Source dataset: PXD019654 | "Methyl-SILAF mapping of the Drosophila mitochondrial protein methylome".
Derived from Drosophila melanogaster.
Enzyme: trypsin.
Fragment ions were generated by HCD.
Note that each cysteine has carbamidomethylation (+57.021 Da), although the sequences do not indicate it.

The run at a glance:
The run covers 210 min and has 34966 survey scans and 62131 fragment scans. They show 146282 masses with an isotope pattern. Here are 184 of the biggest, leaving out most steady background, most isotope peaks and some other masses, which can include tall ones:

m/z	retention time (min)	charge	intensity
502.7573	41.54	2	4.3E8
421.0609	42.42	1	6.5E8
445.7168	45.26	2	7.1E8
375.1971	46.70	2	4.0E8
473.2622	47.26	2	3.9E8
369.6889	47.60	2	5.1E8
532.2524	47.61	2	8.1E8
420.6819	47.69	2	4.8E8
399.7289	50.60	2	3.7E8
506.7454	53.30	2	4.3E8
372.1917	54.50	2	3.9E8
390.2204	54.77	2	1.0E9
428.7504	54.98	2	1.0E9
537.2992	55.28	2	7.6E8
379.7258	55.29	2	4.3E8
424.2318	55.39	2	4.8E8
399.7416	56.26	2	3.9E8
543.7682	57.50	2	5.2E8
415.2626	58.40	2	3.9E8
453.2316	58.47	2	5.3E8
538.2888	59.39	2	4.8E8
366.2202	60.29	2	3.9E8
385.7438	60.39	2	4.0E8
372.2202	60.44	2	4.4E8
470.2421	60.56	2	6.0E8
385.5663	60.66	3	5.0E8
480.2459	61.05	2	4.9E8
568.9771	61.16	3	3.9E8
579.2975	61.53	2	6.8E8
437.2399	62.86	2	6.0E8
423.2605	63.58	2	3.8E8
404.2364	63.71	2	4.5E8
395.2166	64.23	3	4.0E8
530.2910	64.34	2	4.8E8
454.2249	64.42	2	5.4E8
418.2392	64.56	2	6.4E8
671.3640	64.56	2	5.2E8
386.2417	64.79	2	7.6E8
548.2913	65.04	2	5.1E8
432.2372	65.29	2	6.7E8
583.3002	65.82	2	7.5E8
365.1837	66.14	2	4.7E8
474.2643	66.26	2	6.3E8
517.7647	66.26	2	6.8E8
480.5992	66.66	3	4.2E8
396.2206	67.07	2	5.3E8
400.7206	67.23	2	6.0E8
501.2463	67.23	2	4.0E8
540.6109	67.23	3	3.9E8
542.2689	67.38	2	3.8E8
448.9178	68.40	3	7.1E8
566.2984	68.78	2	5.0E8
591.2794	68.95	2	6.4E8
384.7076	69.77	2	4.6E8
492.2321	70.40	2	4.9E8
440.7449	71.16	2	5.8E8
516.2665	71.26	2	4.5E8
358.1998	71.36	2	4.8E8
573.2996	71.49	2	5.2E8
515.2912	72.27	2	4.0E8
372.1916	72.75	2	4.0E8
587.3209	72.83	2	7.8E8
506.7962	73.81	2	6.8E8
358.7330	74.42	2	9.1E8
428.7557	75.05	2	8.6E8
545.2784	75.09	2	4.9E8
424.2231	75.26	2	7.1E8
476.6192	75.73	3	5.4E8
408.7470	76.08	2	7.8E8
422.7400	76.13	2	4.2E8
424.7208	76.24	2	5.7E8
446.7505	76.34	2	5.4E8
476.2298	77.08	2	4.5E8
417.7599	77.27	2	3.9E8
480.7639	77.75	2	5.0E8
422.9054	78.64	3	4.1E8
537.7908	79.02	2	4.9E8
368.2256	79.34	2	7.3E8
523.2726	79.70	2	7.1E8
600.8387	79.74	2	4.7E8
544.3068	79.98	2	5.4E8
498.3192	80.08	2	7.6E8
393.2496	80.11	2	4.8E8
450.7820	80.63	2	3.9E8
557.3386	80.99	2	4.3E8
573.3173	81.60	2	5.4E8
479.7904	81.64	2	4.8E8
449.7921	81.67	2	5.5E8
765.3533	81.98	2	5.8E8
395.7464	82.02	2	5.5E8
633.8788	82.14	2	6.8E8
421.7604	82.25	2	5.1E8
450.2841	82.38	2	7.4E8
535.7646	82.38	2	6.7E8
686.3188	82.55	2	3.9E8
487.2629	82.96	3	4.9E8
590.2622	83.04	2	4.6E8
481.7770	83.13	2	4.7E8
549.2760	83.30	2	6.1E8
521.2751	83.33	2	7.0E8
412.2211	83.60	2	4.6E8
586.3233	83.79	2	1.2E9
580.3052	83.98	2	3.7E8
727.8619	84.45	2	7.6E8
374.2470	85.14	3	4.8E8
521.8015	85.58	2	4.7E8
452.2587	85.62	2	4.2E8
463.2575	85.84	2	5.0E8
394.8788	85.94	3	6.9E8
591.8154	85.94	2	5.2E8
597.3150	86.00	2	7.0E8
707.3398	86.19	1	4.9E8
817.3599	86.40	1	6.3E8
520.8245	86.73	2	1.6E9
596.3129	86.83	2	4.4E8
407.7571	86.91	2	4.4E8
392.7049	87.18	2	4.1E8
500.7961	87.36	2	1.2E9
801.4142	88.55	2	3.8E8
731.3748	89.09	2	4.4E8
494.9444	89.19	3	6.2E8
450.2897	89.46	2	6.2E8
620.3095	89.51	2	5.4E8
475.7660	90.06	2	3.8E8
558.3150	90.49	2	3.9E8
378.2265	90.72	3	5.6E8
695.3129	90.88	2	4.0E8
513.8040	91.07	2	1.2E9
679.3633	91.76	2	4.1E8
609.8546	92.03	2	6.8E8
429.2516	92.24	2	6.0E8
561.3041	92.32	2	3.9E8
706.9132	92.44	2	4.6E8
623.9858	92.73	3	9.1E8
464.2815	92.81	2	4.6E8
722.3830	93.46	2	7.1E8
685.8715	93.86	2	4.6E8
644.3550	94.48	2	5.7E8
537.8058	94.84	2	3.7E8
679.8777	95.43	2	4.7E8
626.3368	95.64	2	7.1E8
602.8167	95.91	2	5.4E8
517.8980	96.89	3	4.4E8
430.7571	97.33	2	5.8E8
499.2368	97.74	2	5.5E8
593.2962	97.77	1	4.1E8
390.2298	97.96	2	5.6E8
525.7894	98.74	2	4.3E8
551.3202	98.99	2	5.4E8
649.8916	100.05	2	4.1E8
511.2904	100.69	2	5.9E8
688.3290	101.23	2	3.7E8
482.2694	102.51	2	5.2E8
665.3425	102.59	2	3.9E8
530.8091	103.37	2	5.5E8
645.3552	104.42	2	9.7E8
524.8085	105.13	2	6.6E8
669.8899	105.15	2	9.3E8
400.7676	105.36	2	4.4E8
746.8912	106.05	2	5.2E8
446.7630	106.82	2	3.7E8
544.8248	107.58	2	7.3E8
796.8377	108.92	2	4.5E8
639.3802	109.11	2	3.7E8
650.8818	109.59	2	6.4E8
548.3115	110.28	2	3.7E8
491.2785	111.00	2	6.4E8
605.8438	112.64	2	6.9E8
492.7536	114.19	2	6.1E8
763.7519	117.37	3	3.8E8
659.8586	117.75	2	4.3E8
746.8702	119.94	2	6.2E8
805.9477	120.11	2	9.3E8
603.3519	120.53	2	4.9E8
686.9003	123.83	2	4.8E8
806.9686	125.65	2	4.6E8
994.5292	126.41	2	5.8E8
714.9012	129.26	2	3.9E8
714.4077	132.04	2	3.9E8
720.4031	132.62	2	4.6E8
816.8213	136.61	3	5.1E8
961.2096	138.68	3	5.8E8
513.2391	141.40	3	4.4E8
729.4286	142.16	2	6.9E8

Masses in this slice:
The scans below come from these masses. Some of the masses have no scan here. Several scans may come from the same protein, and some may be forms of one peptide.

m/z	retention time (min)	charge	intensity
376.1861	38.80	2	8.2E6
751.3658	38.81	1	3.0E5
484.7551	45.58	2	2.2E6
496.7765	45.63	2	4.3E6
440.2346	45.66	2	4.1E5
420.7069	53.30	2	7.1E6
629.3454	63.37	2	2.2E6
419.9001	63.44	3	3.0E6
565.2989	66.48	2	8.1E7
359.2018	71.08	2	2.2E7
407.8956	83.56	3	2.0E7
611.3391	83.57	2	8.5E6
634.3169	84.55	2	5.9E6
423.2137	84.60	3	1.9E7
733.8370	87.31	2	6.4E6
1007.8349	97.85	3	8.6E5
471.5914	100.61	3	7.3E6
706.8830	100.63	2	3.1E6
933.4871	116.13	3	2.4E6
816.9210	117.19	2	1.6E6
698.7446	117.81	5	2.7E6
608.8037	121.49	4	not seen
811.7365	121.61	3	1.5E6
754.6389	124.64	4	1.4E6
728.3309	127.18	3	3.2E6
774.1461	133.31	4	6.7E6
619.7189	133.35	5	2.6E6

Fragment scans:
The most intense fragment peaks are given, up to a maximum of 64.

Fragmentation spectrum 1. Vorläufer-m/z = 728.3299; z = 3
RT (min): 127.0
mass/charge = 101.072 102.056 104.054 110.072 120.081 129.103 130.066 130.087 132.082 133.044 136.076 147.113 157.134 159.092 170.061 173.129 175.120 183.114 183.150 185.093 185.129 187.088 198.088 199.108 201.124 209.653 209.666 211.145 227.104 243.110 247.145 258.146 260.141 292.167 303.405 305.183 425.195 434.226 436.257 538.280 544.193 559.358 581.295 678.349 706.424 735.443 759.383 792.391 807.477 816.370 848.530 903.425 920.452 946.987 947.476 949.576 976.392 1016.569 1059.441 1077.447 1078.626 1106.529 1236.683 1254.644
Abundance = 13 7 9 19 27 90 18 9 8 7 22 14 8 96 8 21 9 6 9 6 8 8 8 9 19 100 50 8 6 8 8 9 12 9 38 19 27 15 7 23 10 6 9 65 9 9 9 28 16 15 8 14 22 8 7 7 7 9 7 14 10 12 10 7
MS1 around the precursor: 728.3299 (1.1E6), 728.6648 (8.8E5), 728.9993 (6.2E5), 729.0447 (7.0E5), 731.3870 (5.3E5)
Interpreted peaks:
imm Q 101.072
imm E 102.056
imm H 110.072
imm F 120.081
y1-H2O 129.103
y1-NH3 130.087
imm C(cam) 133.044
imm Y 136.076
y1 147.113
imm W 159.092
y2-NH3 201.124
internal QN 243.110
a2 260.141
y3 305.183
b3 425.195
y4 434.226
b4 538.280
y5 581.295
y6 678.349
y7 792.391
b6 816.370
y8-NH3 903.425
y8 920.452
b8-H2O 1059.441
b8 1077.447
y9 1106.529
What it could be:
  TWHIYDCTWQNPFESAK (0.99)
Likely also present: YKPESDDLSAETIEAFLKK, charge 3, m/z 728.71; its peaks: b2 292.167, y6 735.443, y7 848.530, y8 949.576, y11 1236.683

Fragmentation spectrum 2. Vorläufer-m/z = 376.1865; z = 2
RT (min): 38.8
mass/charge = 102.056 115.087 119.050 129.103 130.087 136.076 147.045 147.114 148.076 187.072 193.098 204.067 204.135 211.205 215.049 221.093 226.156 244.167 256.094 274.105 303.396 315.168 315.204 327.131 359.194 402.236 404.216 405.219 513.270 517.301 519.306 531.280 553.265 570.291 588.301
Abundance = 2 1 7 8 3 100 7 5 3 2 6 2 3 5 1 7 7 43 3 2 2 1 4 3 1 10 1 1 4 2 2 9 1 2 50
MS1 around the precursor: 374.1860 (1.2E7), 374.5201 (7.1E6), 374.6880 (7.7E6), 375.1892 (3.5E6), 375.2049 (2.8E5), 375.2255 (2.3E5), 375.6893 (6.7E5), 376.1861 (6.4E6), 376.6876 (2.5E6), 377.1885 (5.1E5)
Interpreted peaks:
imm E 102.056
y1-H2O 129.103
y1-NH3 130.087
imm Y 136.076
y1 147.114
internal GE 187.072
a2 193.098
b2 221.093
y2-H2O 226.156
y2 244.167
internal GES-H2O 256.094
internal GES 274.105
y3 315.204
y4 402.236
y5-H2O 513.270
y5 531.280
y6-H2O 570.291
y6 588.301
What it could be:
  YGESAPK (0.99)

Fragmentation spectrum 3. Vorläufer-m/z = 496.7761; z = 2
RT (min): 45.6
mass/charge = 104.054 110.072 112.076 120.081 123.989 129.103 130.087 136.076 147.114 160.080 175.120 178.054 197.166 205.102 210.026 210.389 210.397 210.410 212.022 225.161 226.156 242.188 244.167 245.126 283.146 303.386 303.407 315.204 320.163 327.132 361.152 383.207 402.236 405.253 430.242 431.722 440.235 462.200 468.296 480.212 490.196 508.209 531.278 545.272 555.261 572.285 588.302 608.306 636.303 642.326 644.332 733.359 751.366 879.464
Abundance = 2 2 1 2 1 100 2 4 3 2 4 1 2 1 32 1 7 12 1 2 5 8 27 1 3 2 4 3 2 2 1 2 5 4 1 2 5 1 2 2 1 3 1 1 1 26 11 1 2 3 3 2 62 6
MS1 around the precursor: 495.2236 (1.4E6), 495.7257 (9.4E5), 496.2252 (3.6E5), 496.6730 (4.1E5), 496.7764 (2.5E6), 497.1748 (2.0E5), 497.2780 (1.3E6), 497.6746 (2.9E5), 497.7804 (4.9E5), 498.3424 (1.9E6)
Compared with scan 2, the neutral mass is about 241.18 Da heavier. The peaks in common include that scan's y1, y2, y3, y4, y5 and y6.
Interpreted peaks:
y1-H2O 129.103
y1-NH3 130.087
imm Y 136.076
y1 147.114
b2-NH3 225.161
y2-H2O 226.156
b2 242.188
y2 244.167
y3 315.204
y4 402.236
b3 405.253
y8-NH3++ 431.722
y8++ 440.235
y5 531.278
y6 588.302
y7-H2O 733.359
y7 751.366
y8 879.464
What it could be:
  IKYGESAPK (0.99)

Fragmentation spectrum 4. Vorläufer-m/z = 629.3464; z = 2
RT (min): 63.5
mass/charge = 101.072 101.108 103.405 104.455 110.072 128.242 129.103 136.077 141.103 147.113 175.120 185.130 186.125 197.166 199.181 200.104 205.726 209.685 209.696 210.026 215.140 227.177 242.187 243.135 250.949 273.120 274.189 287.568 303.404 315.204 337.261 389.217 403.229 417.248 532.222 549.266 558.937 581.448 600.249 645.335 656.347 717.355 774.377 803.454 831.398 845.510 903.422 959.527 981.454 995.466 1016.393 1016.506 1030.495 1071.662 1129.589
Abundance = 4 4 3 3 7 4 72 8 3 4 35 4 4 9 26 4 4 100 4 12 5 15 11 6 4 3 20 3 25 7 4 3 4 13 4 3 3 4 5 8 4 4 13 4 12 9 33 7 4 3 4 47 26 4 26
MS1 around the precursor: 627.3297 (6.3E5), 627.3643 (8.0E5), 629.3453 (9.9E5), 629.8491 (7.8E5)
Interpreted peaks:
imm Q 101.072
a1 101.108
y1 175.120
b2 242.187
y2-NH3 273.120
b3-H2O 337.261
y3 403.229
y5 645.335
y6 774.377
y7 903.422
y8 1016.506
y9 1129.589
What it could be:
  KLIEEQNLDR (0.99)

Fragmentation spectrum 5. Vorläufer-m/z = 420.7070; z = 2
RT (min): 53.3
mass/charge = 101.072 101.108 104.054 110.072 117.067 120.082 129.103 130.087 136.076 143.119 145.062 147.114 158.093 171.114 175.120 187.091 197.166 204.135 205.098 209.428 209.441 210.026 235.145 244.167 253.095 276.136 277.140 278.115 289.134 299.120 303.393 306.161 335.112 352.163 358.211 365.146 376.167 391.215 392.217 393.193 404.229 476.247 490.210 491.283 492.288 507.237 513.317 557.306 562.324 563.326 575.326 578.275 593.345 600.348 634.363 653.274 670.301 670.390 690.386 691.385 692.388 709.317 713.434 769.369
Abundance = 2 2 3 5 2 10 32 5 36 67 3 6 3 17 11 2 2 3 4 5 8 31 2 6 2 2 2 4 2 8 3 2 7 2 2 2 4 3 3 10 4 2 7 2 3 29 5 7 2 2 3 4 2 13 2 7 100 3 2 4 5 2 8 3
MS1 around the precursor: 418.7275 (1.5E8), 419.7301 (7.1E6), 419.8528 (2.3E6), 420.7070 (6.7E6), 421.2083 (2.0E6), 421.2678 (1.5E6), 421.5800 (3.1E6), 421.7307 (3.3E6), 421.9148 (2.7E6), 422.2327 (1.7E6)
Interpreted peaks:
imm M 104.054
imm Y 136.076
a2 143.119
y1-NH3 158.093
b2 171.114
y1 175.120
internal YN 278.115
y2-NH3 289.134
y2 306.161
internal YNS 365.146
y3-NH3 376.167
y3 393.193
y4-NH3 490.210
y4 507.237
y5-NH3 653.274
y5 670.301
y6 769.369
What it could be:
  AVYNSMR (0.99)

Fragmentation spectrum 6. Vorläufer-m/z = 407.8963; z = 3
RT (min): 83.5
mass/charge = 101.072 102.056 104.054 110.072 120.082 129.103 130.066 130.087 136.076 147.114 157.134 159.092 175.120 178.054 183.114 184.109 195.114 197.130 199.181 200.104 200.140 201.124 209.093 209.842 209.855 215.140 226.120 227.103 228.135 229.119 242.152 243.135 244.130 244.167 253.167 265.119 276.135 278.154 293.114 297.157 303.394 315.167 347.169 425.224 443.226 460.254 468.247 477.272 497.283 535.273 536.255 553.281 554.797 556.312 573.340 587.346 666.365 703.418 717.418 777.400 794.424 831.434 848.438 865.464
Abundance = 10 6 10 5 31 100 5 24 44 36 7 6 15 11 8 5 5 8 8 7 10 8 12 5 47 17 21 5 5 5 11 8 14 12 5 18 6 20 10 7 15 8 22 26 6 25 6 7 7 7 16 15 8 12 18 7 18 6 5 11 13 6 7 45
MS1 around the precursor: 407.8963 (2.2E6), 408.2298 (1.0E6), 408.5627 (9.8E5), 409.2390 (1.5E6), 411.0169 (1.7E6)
Interpreted peaks:
imm Q 101.072
imm M 104.054
imm F 120.082
y1-H2O 129.103
y1-NH3 130.087
y1 147.114
a2 201.124
b2 229.119
y2 278.154
internal DKA 315.167
y3 425.224
internal DKAQ 443.226
y8++ 497.283
y4-H2O 535.273
y4-NH3 536.255
y4 553.281
y9++ 554.797
b5 556.312
y5 666.365
y6-NH3 777.400
y6 794.424
y7-NH3 848.438
y7 865.464
What it could be:
  LDKAQLQFMK (0.99)

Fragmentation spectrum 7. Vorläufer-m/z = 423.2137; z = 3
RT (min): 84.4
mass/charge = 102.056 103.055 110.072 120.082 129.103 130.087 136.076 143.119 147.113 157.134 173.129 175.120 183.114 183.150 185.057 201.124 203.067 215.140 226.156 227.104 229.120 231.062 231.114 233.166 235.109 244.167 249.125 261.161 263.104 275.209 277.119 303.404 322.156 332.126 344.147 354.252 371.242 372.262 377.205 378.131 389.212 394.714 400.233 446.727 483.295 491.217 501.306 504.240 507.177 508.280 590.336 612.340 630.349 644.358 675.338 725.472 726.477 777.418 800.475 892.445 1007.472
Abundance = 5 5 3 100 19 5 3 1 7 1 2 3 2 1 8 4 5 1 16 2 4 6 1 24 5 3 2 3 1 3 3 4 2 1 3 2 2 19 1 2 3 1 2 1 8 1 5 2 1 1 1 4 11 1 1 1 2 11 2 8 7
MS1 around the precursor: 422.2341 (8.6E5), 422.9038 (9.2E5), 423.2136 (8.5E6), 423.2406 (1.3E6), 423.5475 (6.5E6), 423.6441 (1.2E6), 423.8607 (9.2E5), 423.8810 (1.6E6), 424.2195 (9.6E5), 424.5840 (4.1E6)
Interpreted peaks:
imm E 102.056
imm F 120.082
y1-H2O 129.103
y1-NH3 130.087
y1 147.113
internal LD-CO 201.124
internal DD-CO 203.067
internal PK 226.156
internal EP 227.104
internal LD 229.120
internal DD 231.062
a2 233.166
internal DF-CO 235.109
internal FE-CO 249.125
b2 261.161
internal DF 263.104
y2 275.209
internal FE 277.119
internal LDD 344.147
y3-H2O 354.252
y3 372.262
internal DDF 378.131
y6++ 389.212
y7++ 446.727
y4-H2O 483.295
b4 491.217
y4 501.306
y8++ 504.240
internal DDFE 507.177
y5-H2O 612.340
y5 630.349
y6 777.418
y7 892.445
y8 1007.472
What it could be:
  FLDDFEEPKK (0.99)

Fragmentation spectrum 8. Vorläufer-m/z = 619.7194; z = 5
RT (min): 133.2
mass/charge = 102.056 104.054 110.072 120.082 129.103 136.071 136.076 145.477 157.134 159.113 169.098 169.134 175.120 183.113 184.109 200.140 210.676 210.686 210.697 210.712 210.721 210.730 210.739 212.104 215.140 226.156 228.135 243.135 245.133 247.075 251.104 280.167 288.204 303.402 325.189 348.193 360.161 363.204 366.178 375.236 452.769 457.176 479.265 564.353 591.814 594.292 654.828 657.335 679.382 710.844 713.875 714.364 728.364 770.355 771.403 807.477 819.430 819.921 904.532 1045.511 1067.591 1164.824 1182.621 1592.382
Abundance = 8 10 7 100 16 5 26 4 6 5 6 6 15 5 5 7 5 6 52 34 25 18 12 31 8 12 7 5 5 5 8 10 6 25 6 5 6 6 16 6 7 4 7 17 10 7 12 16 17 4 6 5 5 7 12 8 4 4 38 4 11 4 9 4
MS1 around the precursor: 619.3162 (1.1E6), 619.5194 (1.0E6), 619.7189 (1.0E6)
Interpreted peaks:
imm E 102.056
imm M 104.054
imm H 110.072
imm F 120.082
imm Y 136.076
y1 175.120
internal PN-CO 184.109
internal NI-CO 200.140
internal PN 212.104
internal TL 215.140
internal PK 226.156
internal NI 228.135
internal LE 243.135
internal IM 245.133
internal MD 247.075
y2 288.204
internal PNI 325.189
internal IMD 360.161
b3 366.178
y7++ 452.769
b4 479.265
y4 564.353
y9++ 591.814
b5 594.292
b11++ 654.828
y10++ 657.335
y5 679.382
y11++ 713.875
y17+++ 714.364
b12++ 728.364
y6 807.477
y13++ 819.430
y7 904.532
y8 1067.591
y9 1182.621
What it could be:
  LDHIDKETLENFPNIMDYPKDYILR with an M+2 precursor (0.95)

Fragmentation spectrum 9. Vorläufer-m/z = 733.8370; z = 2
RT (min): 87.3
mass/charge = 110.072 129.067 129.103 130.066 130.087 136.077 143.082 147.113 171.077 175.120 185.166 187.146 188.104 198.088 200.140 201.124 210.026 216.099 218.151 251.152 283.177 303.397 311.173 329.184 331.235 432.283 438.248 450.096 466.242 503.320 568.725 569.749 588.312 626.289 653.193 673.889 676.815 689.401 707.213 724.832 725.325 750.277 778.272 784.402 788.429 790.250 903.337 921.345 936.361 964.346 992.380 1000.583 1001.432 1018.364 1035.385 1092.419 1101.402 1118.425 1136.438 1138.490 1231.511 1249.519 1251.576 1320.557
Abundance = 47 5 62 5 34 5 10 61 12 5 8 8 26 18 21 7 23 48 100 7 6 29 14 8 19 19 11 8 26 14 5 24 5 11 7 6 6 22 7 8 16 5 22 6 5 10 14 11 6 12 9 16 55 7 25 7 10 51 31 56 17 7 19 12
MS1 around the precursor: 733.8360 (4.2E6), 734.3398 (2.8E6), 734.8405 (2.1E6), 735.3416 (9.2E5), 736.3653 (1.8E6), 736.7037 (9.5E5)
Interpreted peaks: no assignments
What it could be: no reliable match

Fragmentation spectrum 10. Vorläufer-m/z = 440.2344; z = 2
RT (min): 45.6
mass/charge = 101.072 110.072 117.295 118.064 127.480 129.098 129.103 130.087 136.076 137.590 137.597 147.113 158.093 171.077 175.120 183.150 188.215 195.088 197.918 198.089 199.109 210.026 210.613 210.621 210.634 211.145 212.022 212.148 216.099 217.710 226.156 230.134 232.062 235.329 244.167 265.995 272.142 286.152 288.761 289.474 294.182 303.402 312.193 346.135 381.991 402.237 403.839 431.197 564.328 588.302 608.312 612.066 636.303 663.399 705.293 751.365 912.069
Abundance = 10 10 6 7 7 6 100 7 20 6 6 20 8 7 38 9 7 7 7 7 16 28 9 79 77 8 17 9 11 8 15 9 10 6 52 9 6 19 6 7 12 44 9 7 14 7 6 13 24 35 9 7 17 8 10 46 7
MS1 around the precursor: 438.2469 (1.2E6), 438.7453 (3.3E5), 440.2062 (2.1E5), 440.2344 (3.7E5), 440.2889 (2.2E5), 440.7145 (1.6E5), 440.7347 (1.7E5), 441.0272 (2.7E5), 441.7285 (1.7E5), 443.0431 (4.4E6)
Relative to scan 3, this peptide measures about 113.08 Da lighter. The two peak together, so the shorter may have broken off the longer in the ion source. Recurring here: that scan's y1, y2, y4, y6 and y7.
Interpreted peaks:
y1-H2O 129.103
y1-NH3 130.087
imm Y 136.076
y1 147.113
y2-H2O 226.156
y2 244.167
y4 402.237
y6 588.302
b6 636.303
y7 751.365
What it could be:
  KYGESAPK (0.99)

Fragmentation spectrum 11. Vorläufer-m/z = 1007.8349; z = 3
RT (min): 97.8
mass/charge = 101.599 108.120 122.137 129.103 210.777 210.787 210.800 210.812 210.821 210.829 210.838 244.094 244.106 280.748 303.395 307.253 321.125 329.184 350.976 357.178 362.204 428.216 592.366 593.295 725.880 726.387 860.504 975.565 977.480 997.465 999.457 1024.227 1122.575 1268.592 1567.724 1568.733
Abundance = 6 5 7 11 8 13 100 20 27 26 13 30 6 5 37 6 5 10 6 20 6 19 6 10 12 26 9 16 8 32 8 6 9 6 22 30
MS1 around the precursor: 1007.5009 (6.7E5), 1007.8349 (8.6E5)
Interpreted peaks:
y1-H2O 129.103
b4 428.216
y21++ 1122.575
What it could be:
  KPSDDSM(ox)KPTAAPRATVESETESVLETK with an M+1 precursor (0.60)
  anything else (0.40)

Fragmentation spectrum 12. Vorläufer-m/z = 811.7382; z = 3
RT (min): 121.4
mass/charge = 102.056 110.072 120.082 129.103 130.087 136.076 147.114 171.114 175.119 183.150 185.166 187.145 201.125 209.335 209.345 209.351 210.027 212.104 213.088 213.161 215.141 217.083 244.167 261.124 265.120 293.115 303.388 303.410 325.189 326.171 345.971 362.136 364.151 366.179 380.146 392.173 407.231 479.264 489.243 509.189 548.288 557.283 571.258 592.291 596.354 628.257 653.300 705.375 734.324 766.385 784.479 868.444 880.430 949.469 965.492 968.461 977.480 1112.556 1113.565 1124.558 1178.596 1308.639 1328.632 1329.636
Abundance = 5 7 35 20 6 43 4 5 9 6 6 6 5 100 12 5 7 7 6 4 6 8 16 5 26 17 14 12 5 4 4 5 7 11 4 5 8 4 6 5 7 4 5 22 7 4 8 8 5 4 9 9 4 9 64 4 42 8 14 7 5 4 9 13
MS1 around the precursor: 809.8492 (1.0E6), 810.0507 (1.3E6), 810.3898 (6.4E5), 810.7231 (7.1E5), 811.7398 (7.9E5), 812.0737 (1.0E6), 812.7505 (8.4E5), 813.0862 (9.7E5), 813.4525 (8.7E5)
Interpreted peaks:
imm E 102.056
imm H 110.072
imm F 120.082
y1-H2O 129.103
y1-NH3 130.087
imm Y 136.076
y1 147.114
a2 201.125
y2 244.167
internal PNI 325.189
b3 366.179
y3 407.231
b4 479.264
y8++ 489.243
internal PNIMD 571.258
y5 653.300
internal PNIMDY 734.324
y6 766.385
y7 880.430
y16-H2O++ 968.461
y8 977.480
y9 1124.558
b11 1308.639
What it could be:
  LDHIDKETLENFPNIMDYPK with an M+1 precursor (0.99)

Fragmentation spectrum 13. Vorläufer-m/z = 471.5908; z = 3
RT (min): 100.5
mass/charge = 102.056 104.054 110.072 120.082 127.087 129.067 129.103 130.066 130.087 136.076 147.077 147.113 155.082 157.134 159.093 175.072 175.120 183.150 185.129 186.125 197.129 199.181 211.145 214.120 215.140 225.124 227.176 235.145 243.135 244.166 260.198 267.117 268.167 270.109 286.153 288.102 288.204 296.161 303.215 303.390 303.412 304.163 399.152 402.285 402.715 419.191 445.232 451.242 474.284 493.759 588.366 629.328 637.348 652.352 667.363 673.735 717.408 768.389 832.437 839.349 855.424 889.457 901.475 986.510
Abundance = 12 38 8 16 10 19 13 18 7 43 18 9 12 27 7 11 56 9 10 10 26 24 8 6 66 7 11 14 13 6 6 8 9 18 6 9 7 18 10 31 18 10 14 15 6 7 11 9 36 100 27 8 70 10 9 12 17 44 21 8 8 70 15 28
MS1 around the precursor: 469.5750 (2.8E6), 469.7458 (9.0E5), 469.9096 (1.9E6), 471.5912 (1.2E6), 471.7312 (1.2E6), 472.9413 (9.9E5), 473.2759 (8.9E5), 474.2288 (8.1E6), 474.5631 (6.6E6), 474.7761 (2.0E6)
Interpreted peaks:
a1 102.056
imm W 159.093
y1 175.120
a2 215.140
b2-H2O 225.124
b2 243.135
internal LPG 268.167
internal PGD 270.109
b3-H2O 296.161
y2 303.215
internal PGDE 399.152
y3 402.285
y7++ 445.232
y8++ 493.759
y4 588.366
y5 717.408
y6 832.437
y7 889.457
y8 986.510
What it could be:
  EIALPGDEWVKR (0.99)
Likely also present: SSMYWLR, charge 2, m/z 471.73; its peaks: b2 175.072, y2 288.204, y3 474.284, y4 637.348, y5 768.389, y6 855.424

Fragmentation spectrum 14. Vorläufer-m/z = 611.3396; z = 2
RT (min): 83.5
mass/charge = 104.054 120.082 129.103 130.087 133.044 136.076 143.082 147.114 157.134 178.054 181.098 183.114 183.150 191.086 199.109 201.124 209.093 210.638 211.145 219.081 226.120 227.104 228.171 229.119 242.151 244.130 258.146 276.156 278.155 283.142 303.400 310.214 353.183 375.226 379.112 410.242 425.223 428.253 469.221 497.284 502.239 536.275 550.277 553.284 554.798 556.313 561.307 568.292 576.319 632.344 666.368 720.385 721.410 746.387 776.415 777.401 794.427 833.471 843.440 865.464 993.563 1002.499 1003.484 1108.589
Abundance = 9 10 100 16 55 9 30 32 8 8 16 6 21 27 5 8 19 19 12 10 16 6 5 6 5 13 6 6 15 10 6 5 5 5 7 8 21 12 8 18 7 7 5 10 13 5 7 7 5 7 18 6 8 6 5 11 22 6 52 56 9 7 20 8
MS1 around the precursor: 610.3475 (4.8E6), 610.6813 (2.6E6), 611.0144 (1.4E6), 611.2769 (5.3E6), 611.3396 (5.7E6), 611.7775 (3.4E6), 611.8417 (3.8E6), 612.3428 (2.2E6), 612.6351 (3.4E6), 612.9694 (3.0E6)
Same neutral mass as scan 6, at another charge and at about the same time. Shared peaks include scan 6's y2, y3, y4, y5, y6, y7, y8++ and y9++.
Interpreted peaks:
imm M 104.054
imm F 120.082
y1-H2O 129.103
y1-NH3 130.087
y1 147.114
a2 201.124
b2 229.119
y2 278.155
b4-H2O 410.242
y3 425.223
b4 428.253
y8++ 497.284
y4 553.284
y9++ 554.798
b5 556.313
y5 666.368
y6-NH3 777.401
y6 794.427
y7 865.464
y8 993.563
y9 1108.589
What it could be:
  LDKAQLQFMK (0.99)

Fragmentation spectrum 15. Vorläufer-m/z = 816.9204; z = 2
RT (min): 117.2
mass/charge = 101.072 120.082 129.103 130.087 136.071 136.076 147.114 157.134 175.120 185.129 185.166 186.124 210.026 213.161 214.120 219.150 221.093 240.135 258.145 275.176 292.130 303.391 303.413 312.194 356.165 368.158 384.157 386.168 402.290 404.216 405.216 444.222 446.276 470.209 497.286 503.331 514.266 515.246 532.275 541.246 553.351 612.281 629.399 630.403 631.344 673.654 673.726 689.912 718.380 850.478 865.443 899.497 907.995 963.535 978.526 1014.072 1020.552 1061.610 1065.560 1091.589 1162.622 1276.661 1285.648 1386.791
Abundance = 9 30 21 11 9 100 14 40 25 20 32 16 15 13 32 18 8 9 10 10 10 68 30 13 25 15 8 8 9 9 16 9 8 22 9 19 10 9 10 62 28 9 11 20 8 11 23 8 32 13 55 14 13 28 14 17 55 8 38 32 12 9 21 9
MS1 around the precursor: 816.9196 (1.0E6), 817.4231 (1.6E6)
Interpreted peaks:
imm Q 101.072
imm F 120.082
y1-H2O 129.103
y1-NH3 130.087
imm Y 136.076
y1 147.114
a2 157.134
b2 185.129
y2-H2O 258.145
internal QQE-H2O 368.158
internal YGY 384.157
internal QQE 386.168
y3 404.216
b4 405.216
y4-H2O 514.266
y4-NH3 515.246
y4 532.275
y5 631.344
y6 718.380
y7 865.443
y8 978.526
y9 1065.560
y11 1285.648
What it could be:
  AIYGYSIFSVQQEK (0.99)

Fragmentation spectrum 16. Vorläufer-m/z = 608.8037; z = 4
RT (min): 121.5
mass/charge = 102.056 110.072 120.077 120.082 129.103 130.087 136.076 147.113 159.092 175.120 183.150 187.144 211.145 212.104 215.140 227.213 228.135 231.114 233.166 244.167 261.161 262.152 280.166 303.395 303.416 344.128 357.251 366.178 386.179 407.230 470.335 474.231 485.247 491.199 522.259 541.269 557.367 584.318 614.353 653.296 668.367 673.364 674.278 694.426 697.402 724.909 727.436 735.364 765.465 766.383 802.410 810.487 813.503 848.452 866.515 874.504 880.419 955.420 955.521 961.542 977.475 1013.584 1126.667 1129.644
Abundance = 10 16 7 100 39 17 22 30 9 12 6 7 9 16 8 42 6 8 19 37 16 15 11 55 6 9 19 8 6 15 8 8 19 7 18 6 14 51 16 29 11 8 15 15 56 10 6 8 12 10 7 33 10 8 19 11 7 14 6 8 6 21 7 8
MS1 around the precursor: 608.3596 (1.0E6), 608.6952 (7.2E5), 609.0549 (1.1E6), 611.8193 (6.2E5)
Interpreted peaks:
imm E 102.056
imm H 110.072
imm F 120.082
y1-H2O 129.103
y1-NH3 130.087
imm Y 136.076
y1 147.113
y2 244.167
b3 366.178
y3 407.230
y4 522.259
y5 653.296
y18+++ 735.364
y6 766.383
y7 880.419
y8 977.475
What it could be:
  LDHIDKETLENFPNIMDYPK (0.99)
Likely also present: RNDVVILFTAHSLPLK, charge 3, m/z 608.36; its peaks: y3 357.251, b3 386.179, y4 470.335, b4 485.247, y5 557.367, b5 584.318, y6 694.426, b6 697.402, y7 765.465, b7 810.487, y8 866.515, y9 1013.584, y10 1126.667, b10 1129.644

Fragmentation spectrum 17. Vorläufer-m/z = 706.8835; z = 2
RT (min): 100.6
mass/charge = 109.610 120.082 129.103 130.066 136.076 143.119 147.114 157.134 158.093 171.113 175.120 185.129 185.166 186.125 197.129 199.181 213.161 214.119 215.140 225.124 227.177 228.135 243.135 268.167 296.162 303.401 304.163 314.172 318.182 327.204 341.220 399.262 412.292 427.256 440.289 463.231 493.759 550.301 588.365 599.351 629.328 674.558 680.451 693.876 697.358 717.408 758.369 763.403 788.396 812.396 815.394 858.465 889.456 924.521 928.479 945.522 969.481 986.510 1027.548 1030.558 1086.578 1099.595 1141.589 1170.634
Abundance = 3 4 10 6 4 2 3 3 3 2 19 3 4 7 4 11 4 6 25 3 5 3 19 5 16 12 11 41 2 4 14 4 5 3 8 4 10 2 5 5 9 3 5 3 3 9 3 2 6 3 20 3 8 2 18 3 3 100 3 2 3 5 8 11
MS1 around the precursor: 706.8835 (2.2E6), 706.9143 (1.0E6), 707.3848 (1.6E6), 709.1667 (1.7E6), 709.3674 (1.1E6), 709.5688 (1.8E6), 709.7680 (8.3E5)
The same neutral mass as scan 13, in a different charge state and at about the same time. The peaks in common include scan 13's b2, y1, y4, y5, y7, y8 and y8++.
Interpreted peaks:
internal IA-CO 157.134
y1-NH3 158.093
y1 175.120
internal IA 185.129
a2 215.140
b2-H2O 225.124
b2 243.135
internal LPG 268.167
b3-H2O 296.162
b3 314.172
a4 399.262
b4 427.256
y8++ 493.759
y9++ 550.301
y4 588.365
y5 717.408
y7 889.456
y8-NH3 969.481
y8 986.510
y9 1099.595
y10 1170.634
What it could be:
  EIALPGDEWVKR (0.99)

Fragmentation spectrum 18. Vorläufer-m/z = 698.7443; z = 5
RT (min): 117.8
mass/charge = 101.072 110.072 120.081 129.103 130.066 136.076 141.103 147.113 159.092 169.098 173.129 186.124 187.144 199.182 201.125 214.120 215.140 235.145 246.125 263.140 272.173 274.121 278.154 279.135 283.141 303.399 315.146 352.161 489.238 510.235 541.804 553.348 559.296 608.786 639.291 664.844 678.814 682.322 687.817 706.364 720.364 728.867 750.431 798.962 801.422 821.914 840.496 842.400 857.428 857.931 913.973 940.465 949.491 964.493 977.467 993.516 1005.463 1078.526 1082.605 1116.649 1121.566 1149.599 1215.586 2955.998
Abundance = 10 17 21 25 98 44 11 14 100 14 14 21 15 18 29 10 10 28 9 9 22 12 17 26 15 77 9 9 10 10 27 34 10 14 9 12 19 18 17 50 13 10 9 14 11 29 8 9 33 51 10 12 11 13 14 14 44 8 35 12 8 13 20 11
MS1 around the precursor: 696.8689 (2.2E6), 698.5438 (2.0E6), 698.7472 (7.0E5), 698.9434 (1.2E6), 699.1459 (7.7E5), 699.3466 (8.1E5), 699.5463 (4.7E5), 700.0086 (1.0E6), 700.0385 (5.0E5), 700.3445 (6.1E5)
Interpreted peaks:
imm Q 101.072
imm H 110.072
imm F 120.081
y1-H2O 129.103
imm Y 136.076
y1 147.113
imm W 159.092
internal TL-CO 187.144
internal TL 215.140
a2 235.145
y4-NH3++ 246.125
b2 263.140
internal SW 274.121
y2 278.154
internal PGGA 283.141
internal WQ 315.146
internal HEKD 510.235
b11++ 608.786
y11++ 664.844
b13-H2O++ 678.814
b13++ 687.817
y6 706.364
y12-NH3++ 720.364
y12++ 728.867
y13++ 821.914
b7 842.400
y14++ 857.428
y14++ iso1 857.931
y15++ 913.973
y8 949.491
y16++ 964.493
a8 977.467
b8 1005.463
y9 1078.526
y10 1215.586
What it could be:
  VYFHHTGYPGGASWTLAWQLHEKDPTMVMK with an M+2 precursor (0.99)

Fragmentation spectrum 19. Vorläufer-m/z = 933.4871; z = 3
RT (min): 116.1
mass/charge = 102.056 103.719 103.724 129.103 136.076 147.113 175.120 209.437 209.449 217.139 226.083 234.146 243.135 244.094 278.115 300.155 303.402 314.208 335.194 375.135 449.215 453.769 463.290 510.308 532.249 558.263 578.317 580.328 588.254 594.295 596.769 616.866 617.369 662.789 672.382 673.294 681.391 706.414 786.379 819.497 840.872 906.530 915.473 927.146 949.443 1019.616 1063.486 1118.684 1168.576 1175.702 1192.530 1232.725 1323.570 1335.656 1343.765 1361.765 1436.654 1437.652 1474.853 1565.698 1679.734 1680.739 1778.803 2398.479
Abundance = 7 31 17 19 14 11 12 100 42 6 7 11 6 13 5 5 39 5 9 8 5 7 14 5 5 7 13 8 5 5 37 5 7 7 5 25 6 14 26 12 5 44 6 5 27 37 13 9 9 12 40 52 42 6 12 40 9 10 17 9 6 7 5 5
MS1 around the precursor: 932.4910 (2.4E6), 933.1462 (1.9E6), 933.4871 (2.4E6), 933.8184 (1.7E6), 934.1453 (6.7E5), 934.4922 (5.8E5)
Interpreted peaks:
imm E 102.056
y1-H2O 129.103
y1 147.113
y2 234.146
y3 335.194
b8++ 463.290
y10++ 532.249
y11-NH3++ 588.254
y11++ 596.769
y10 1063.486
y11 1192.530
What it could be:
  RESIRLVAQQSLPQEPSEQETGTSK (0.55)
  anything else (0.45)

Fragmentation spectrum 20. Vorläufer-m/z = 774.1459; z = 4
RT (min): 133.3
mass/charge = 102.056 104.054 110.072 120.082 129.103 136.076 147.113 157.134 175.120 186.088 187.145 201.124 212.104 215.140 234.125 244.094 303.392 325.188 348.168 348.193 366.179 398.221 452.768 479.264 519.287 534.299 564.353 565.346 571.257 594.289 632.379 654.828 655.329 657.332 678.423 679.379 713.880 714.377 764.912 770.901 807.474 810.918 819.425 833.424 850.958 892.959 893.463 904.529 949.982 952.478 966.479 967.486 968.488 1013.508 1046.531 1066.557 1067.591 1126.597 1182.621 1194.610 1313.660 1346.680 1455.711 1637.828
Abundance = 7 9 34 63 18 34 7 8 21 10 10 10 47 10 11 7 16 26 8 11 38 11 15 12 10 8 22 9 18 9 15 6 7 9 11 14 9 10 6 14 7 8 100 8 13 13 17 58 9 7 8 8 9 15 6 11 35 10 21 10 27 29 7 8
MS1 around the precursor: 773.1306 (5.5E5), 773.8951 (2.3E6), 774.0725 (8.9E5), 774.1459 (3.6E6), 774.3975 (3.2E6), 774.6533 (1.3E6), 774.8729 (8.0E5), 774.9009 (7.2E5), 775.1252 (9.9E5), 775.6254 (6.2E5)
Interpreted peaks:
imm E 102.056
imm M 104.054
imm H 110.072
imm F 120.082
imm Y 136.076
y1 175.120
internal TL-CO 187.145
a2 201.124
internal PN 212.104
internal TL 215.140
internal EN 244.094
internal PNI 325.188
b3-H2O 348.168
b3 366.179
y7++ 452.768
b4 479.264
y8++ 534.299
y4 564.353
internal PNIMD 571.257
b5 594.289
b11++ 654.828
b11++ iso1 655.329
y10++ 657.332
y5 679.379
y11++ 713.880
y11++ iso1 714.377
y12++ 770.901
y6 807.474
y13-NH3++ 810.918
y13++ 819.425
b7-H2O 833.424
y14++ 892.959
y14++ iso1 893.463
y7 904.529
y15++ 949.982
b8 952.478
y8 1067.591
y9 1182.621
b10 1194.610
y10 1313.660
b12 1455.711
y13 1637.828
What it could be:
  LDHIDKETLENFPNIMDYPKDYILR with an M+1 precursor (0.99)

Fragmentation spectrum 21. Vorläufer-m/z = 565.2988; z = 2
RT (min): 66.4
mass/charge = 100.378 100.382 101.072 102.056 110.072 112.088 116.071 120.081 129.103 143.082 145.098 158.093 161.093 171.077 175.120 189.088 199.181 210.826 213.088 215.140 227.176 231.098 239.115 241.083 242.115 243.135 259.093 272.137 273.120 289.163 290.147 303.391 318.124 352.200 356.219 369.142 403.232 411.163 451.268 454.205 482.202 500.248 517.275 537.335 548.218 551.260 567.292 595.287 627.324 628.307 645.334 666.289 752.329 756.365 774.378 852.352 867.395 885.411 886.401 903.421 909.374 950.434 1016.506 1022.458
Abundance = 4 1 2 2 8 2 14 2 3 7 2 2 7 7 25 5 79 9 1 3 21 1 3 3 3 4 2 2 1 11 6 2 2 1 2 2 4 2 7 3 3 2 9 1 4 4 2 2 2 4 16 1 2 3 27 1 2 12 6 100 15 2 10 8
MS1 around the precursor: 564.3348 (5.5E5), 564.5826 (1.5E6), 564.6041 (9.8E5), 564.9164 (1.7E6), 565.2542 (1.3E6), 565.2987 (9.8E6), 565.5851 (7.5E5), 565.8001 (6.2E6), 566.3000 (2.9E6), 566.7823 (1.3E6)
Compared with scan 4, this peptide measures about 128.10 Da lighter. Shared peaks include scan 4's y1, y3, y5, y6, y7 and y8.
Interpreted peaks:
imm Q 101.072
imm E 102.056
imm R-NH3 112.088
y1-NH3 158.093
y1 175.120
a2 199.181
internal IE-CO 215.140
b2 227.176
internal EE-CO 231.098
internal EE-H2O 241.083
internal IE 243.135
internal EE 259.093
y2-H2O 272.137
y2-NH3 273.120
y2 290.147
b3 356.219
y3 403.232
y4-NH3 500.248
y4 517.275
y5-H2O 627.324
y5-NH3 628.307
y5 645.334
y6-H2O 756.365
y6 774.378
y7-H2O 885.411
y7-NH3 886.401
y7 903.421
y8 1016.506
What it could be:
  LIEEQNLDR (0.99)

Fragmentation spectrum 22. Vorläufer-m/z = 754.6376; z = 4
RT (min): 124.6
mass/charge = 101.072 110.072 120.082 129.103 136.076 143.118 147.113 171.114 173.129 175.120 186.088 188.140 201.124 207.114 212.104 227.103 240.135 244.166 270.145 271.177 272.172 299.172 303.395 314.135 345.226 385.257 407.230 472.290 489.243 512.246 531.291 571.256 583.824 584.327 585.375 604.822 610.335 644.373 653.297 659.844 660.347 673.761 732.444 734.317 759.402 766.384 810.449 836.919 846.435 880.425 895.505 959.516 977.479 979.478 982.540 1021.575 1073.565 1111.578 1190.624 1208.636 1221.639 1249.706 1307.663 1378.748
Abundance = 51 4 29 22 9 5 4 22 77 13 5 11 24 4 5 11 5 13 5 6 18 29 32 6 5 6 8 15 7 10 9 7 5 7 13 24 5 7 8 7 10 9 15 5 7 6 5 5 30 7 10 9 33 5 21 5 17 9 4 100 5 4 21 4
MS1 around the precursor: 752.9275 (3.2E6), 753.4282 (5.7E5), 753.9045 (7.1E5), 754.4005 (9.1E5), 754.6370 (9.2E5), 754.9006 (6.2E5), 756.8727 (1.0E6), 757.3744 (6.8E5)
Interpreted peaks:
imm Q 101.072
imm H 110.072
imm F 120.082
y1-H2O 129.103
imm Y 136.076
y1 147.113
a2 173.129
b2 201.124
y2 244.166
y3 407.230
y8++ 489.243
internal PNIMD 571.256
internal PQRLD 610.335
y5 653.297
internal PNIMDY 734.317
y6 766.384
b7 810.449
y7 880.425
y8 977.479
What it could be:
  SIPQRLDHIDKETLENFPNIMDYPK with an M+2 precursor (0.85)
  anything else (0.15)

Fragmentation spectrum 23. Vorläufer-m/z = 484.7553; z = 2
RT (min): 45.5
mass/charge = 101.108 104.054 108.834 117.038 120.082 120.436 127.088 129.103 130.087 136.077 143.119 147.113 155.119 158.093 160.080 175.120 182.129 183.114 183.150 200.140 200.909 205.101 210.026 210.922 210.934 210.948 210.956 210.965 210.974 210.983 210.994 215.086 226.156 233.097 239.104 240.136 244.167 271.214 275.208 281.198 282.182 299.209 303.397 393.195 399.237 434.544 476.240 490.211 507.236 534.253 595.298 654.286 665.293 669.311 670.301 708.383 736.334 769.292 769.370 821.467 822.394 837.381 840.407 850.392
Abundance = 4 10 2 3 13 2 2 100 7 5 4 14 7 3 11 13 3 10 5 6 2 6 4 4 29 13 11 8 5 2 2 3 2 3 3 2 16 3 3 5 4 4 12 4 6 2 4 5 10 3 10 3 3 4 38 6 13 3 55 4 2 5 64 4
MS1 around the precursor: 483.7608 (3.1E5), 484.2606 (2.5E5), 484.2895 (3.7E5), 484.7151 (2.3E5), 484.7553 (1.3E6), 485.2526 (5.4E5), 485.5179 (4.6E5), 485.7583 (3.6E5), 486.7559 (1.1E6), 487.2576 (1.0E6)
Compared with scan 5, the neutral mass is about 128.10 Da heavier. Shared peaks include scan 5's y1, y3, y4, y5 and y6. Shifted by that mass: scan 5's b2 to 299.209 (b3 here).
Interpreted peaks:
a1 101.108
imm M 104.054
imm Y 136.077
y1-NH3 158.093
y1 175.120
b2-H2O 182.129
b2-NH3 183.114
b2 200.140
a3 271.214
b3-H2O 281.198
b3-NH3 282.182
b3 299.209
y3 393.195
precursor-NH3++ 476.240
y4-NH3 490.211
y4 507.236
y5 670.301
y6 769.370
y7-H2O 822.394
y7 840.407
What it could be:
  KAVYNSMR (0.99)

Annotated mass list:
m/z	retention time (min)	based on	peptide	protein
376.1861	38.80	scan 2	YGESAPK	Ccdc56
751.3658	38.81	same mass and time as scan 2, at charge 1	YGESAPK	Ccdc56
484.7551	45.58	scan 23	KAVYNSMR	mRpL13
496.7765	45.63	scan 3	IKYGESAPK	Ccdc56
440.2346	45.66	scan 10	KYGESAPK	Ccdc56
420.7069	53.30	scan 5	AVYNSMR	mRpL13
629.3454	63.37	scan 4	KLIEEQNLDR	Ccdc56
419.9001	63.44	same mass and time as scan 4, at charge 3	KLIEEQNLDR	Ccdc56
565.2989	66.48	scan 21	LIEEQNLDR	Ccdc56
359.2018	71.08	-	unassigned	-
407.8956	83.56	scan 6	LDKAQLQFMK	Ccdc56
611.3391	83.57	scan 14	LDKAQLQFMK	Ccdc56
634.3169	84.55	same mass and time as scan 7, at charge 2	FLDDFEEPKK	Ccdc56
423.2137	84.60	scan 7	FLDDFEEPKK	Ccdc56
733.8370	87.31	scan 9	unassigned	-
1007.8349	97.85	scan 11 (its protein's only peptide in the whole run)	KPSDDSM(ox)KPTAAPRATVESETESVLETK with an M+1 precursor (uncertain)	Ank2, if the peptide is right (rests on one peptide)
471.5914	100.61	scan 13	EIALPGDEWVKR	mRpL13
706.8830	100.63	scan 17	EIALPGDEWVKR	mRpL13
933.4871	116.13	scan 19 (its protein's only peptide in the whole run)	RESIRLVAQQSLPQEPSEQETGTSK (uncertain)	casp-RB, if the peptide is right (rests on one peptide)
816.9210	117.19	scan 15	AIYGYSIFSVQQEK	Ccdc56
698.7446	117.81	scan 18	VYFHHTGYPGGASWTLAWQLHEKDPTMVMK with an M+2 precursor	mRpL13
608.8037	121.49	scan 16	LDHIDKETLENFPNIMDYPK	mRpL13
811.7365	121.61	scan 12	LDHIDKETLENFPNIMDYPK with an M+1 precursor	mRpL13
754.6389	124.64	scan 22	SIPQRLDHIDKETLENFPNIMDYPK with an M+2 precursor	mRpL13
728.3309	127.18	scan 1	TWHIYDCTWQNPFESAK	mRpL13
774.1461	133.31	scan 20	LDHIDKETLENFPNIMDYPKDYILR with an M+1 precursor	mRpL13
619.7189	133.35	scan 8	LDHIDKETLENFPNIMDYPKDYILR with an M+2 precursor	mRpL13

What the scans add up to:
- Scans 1, 5, 8, 12, 13, 16, 17, 18, 20, 22 and 23: 8 peptides of Large ribosomal subunit protein uL13m (mRpL13, Q9VJ38). These scans cover residues 16-32, 63-112 and 149-178 of its 178 residues.
- Scans 2, 3, 4, 6, 7, 10, 14, 15 and 21: 8 peptides of Cytochrome c oxidase assembly factor 3, mitochondrial (Ccdc56, P0DKM0). These scans cover residues 10-37 and 61-84 of its 87 residues.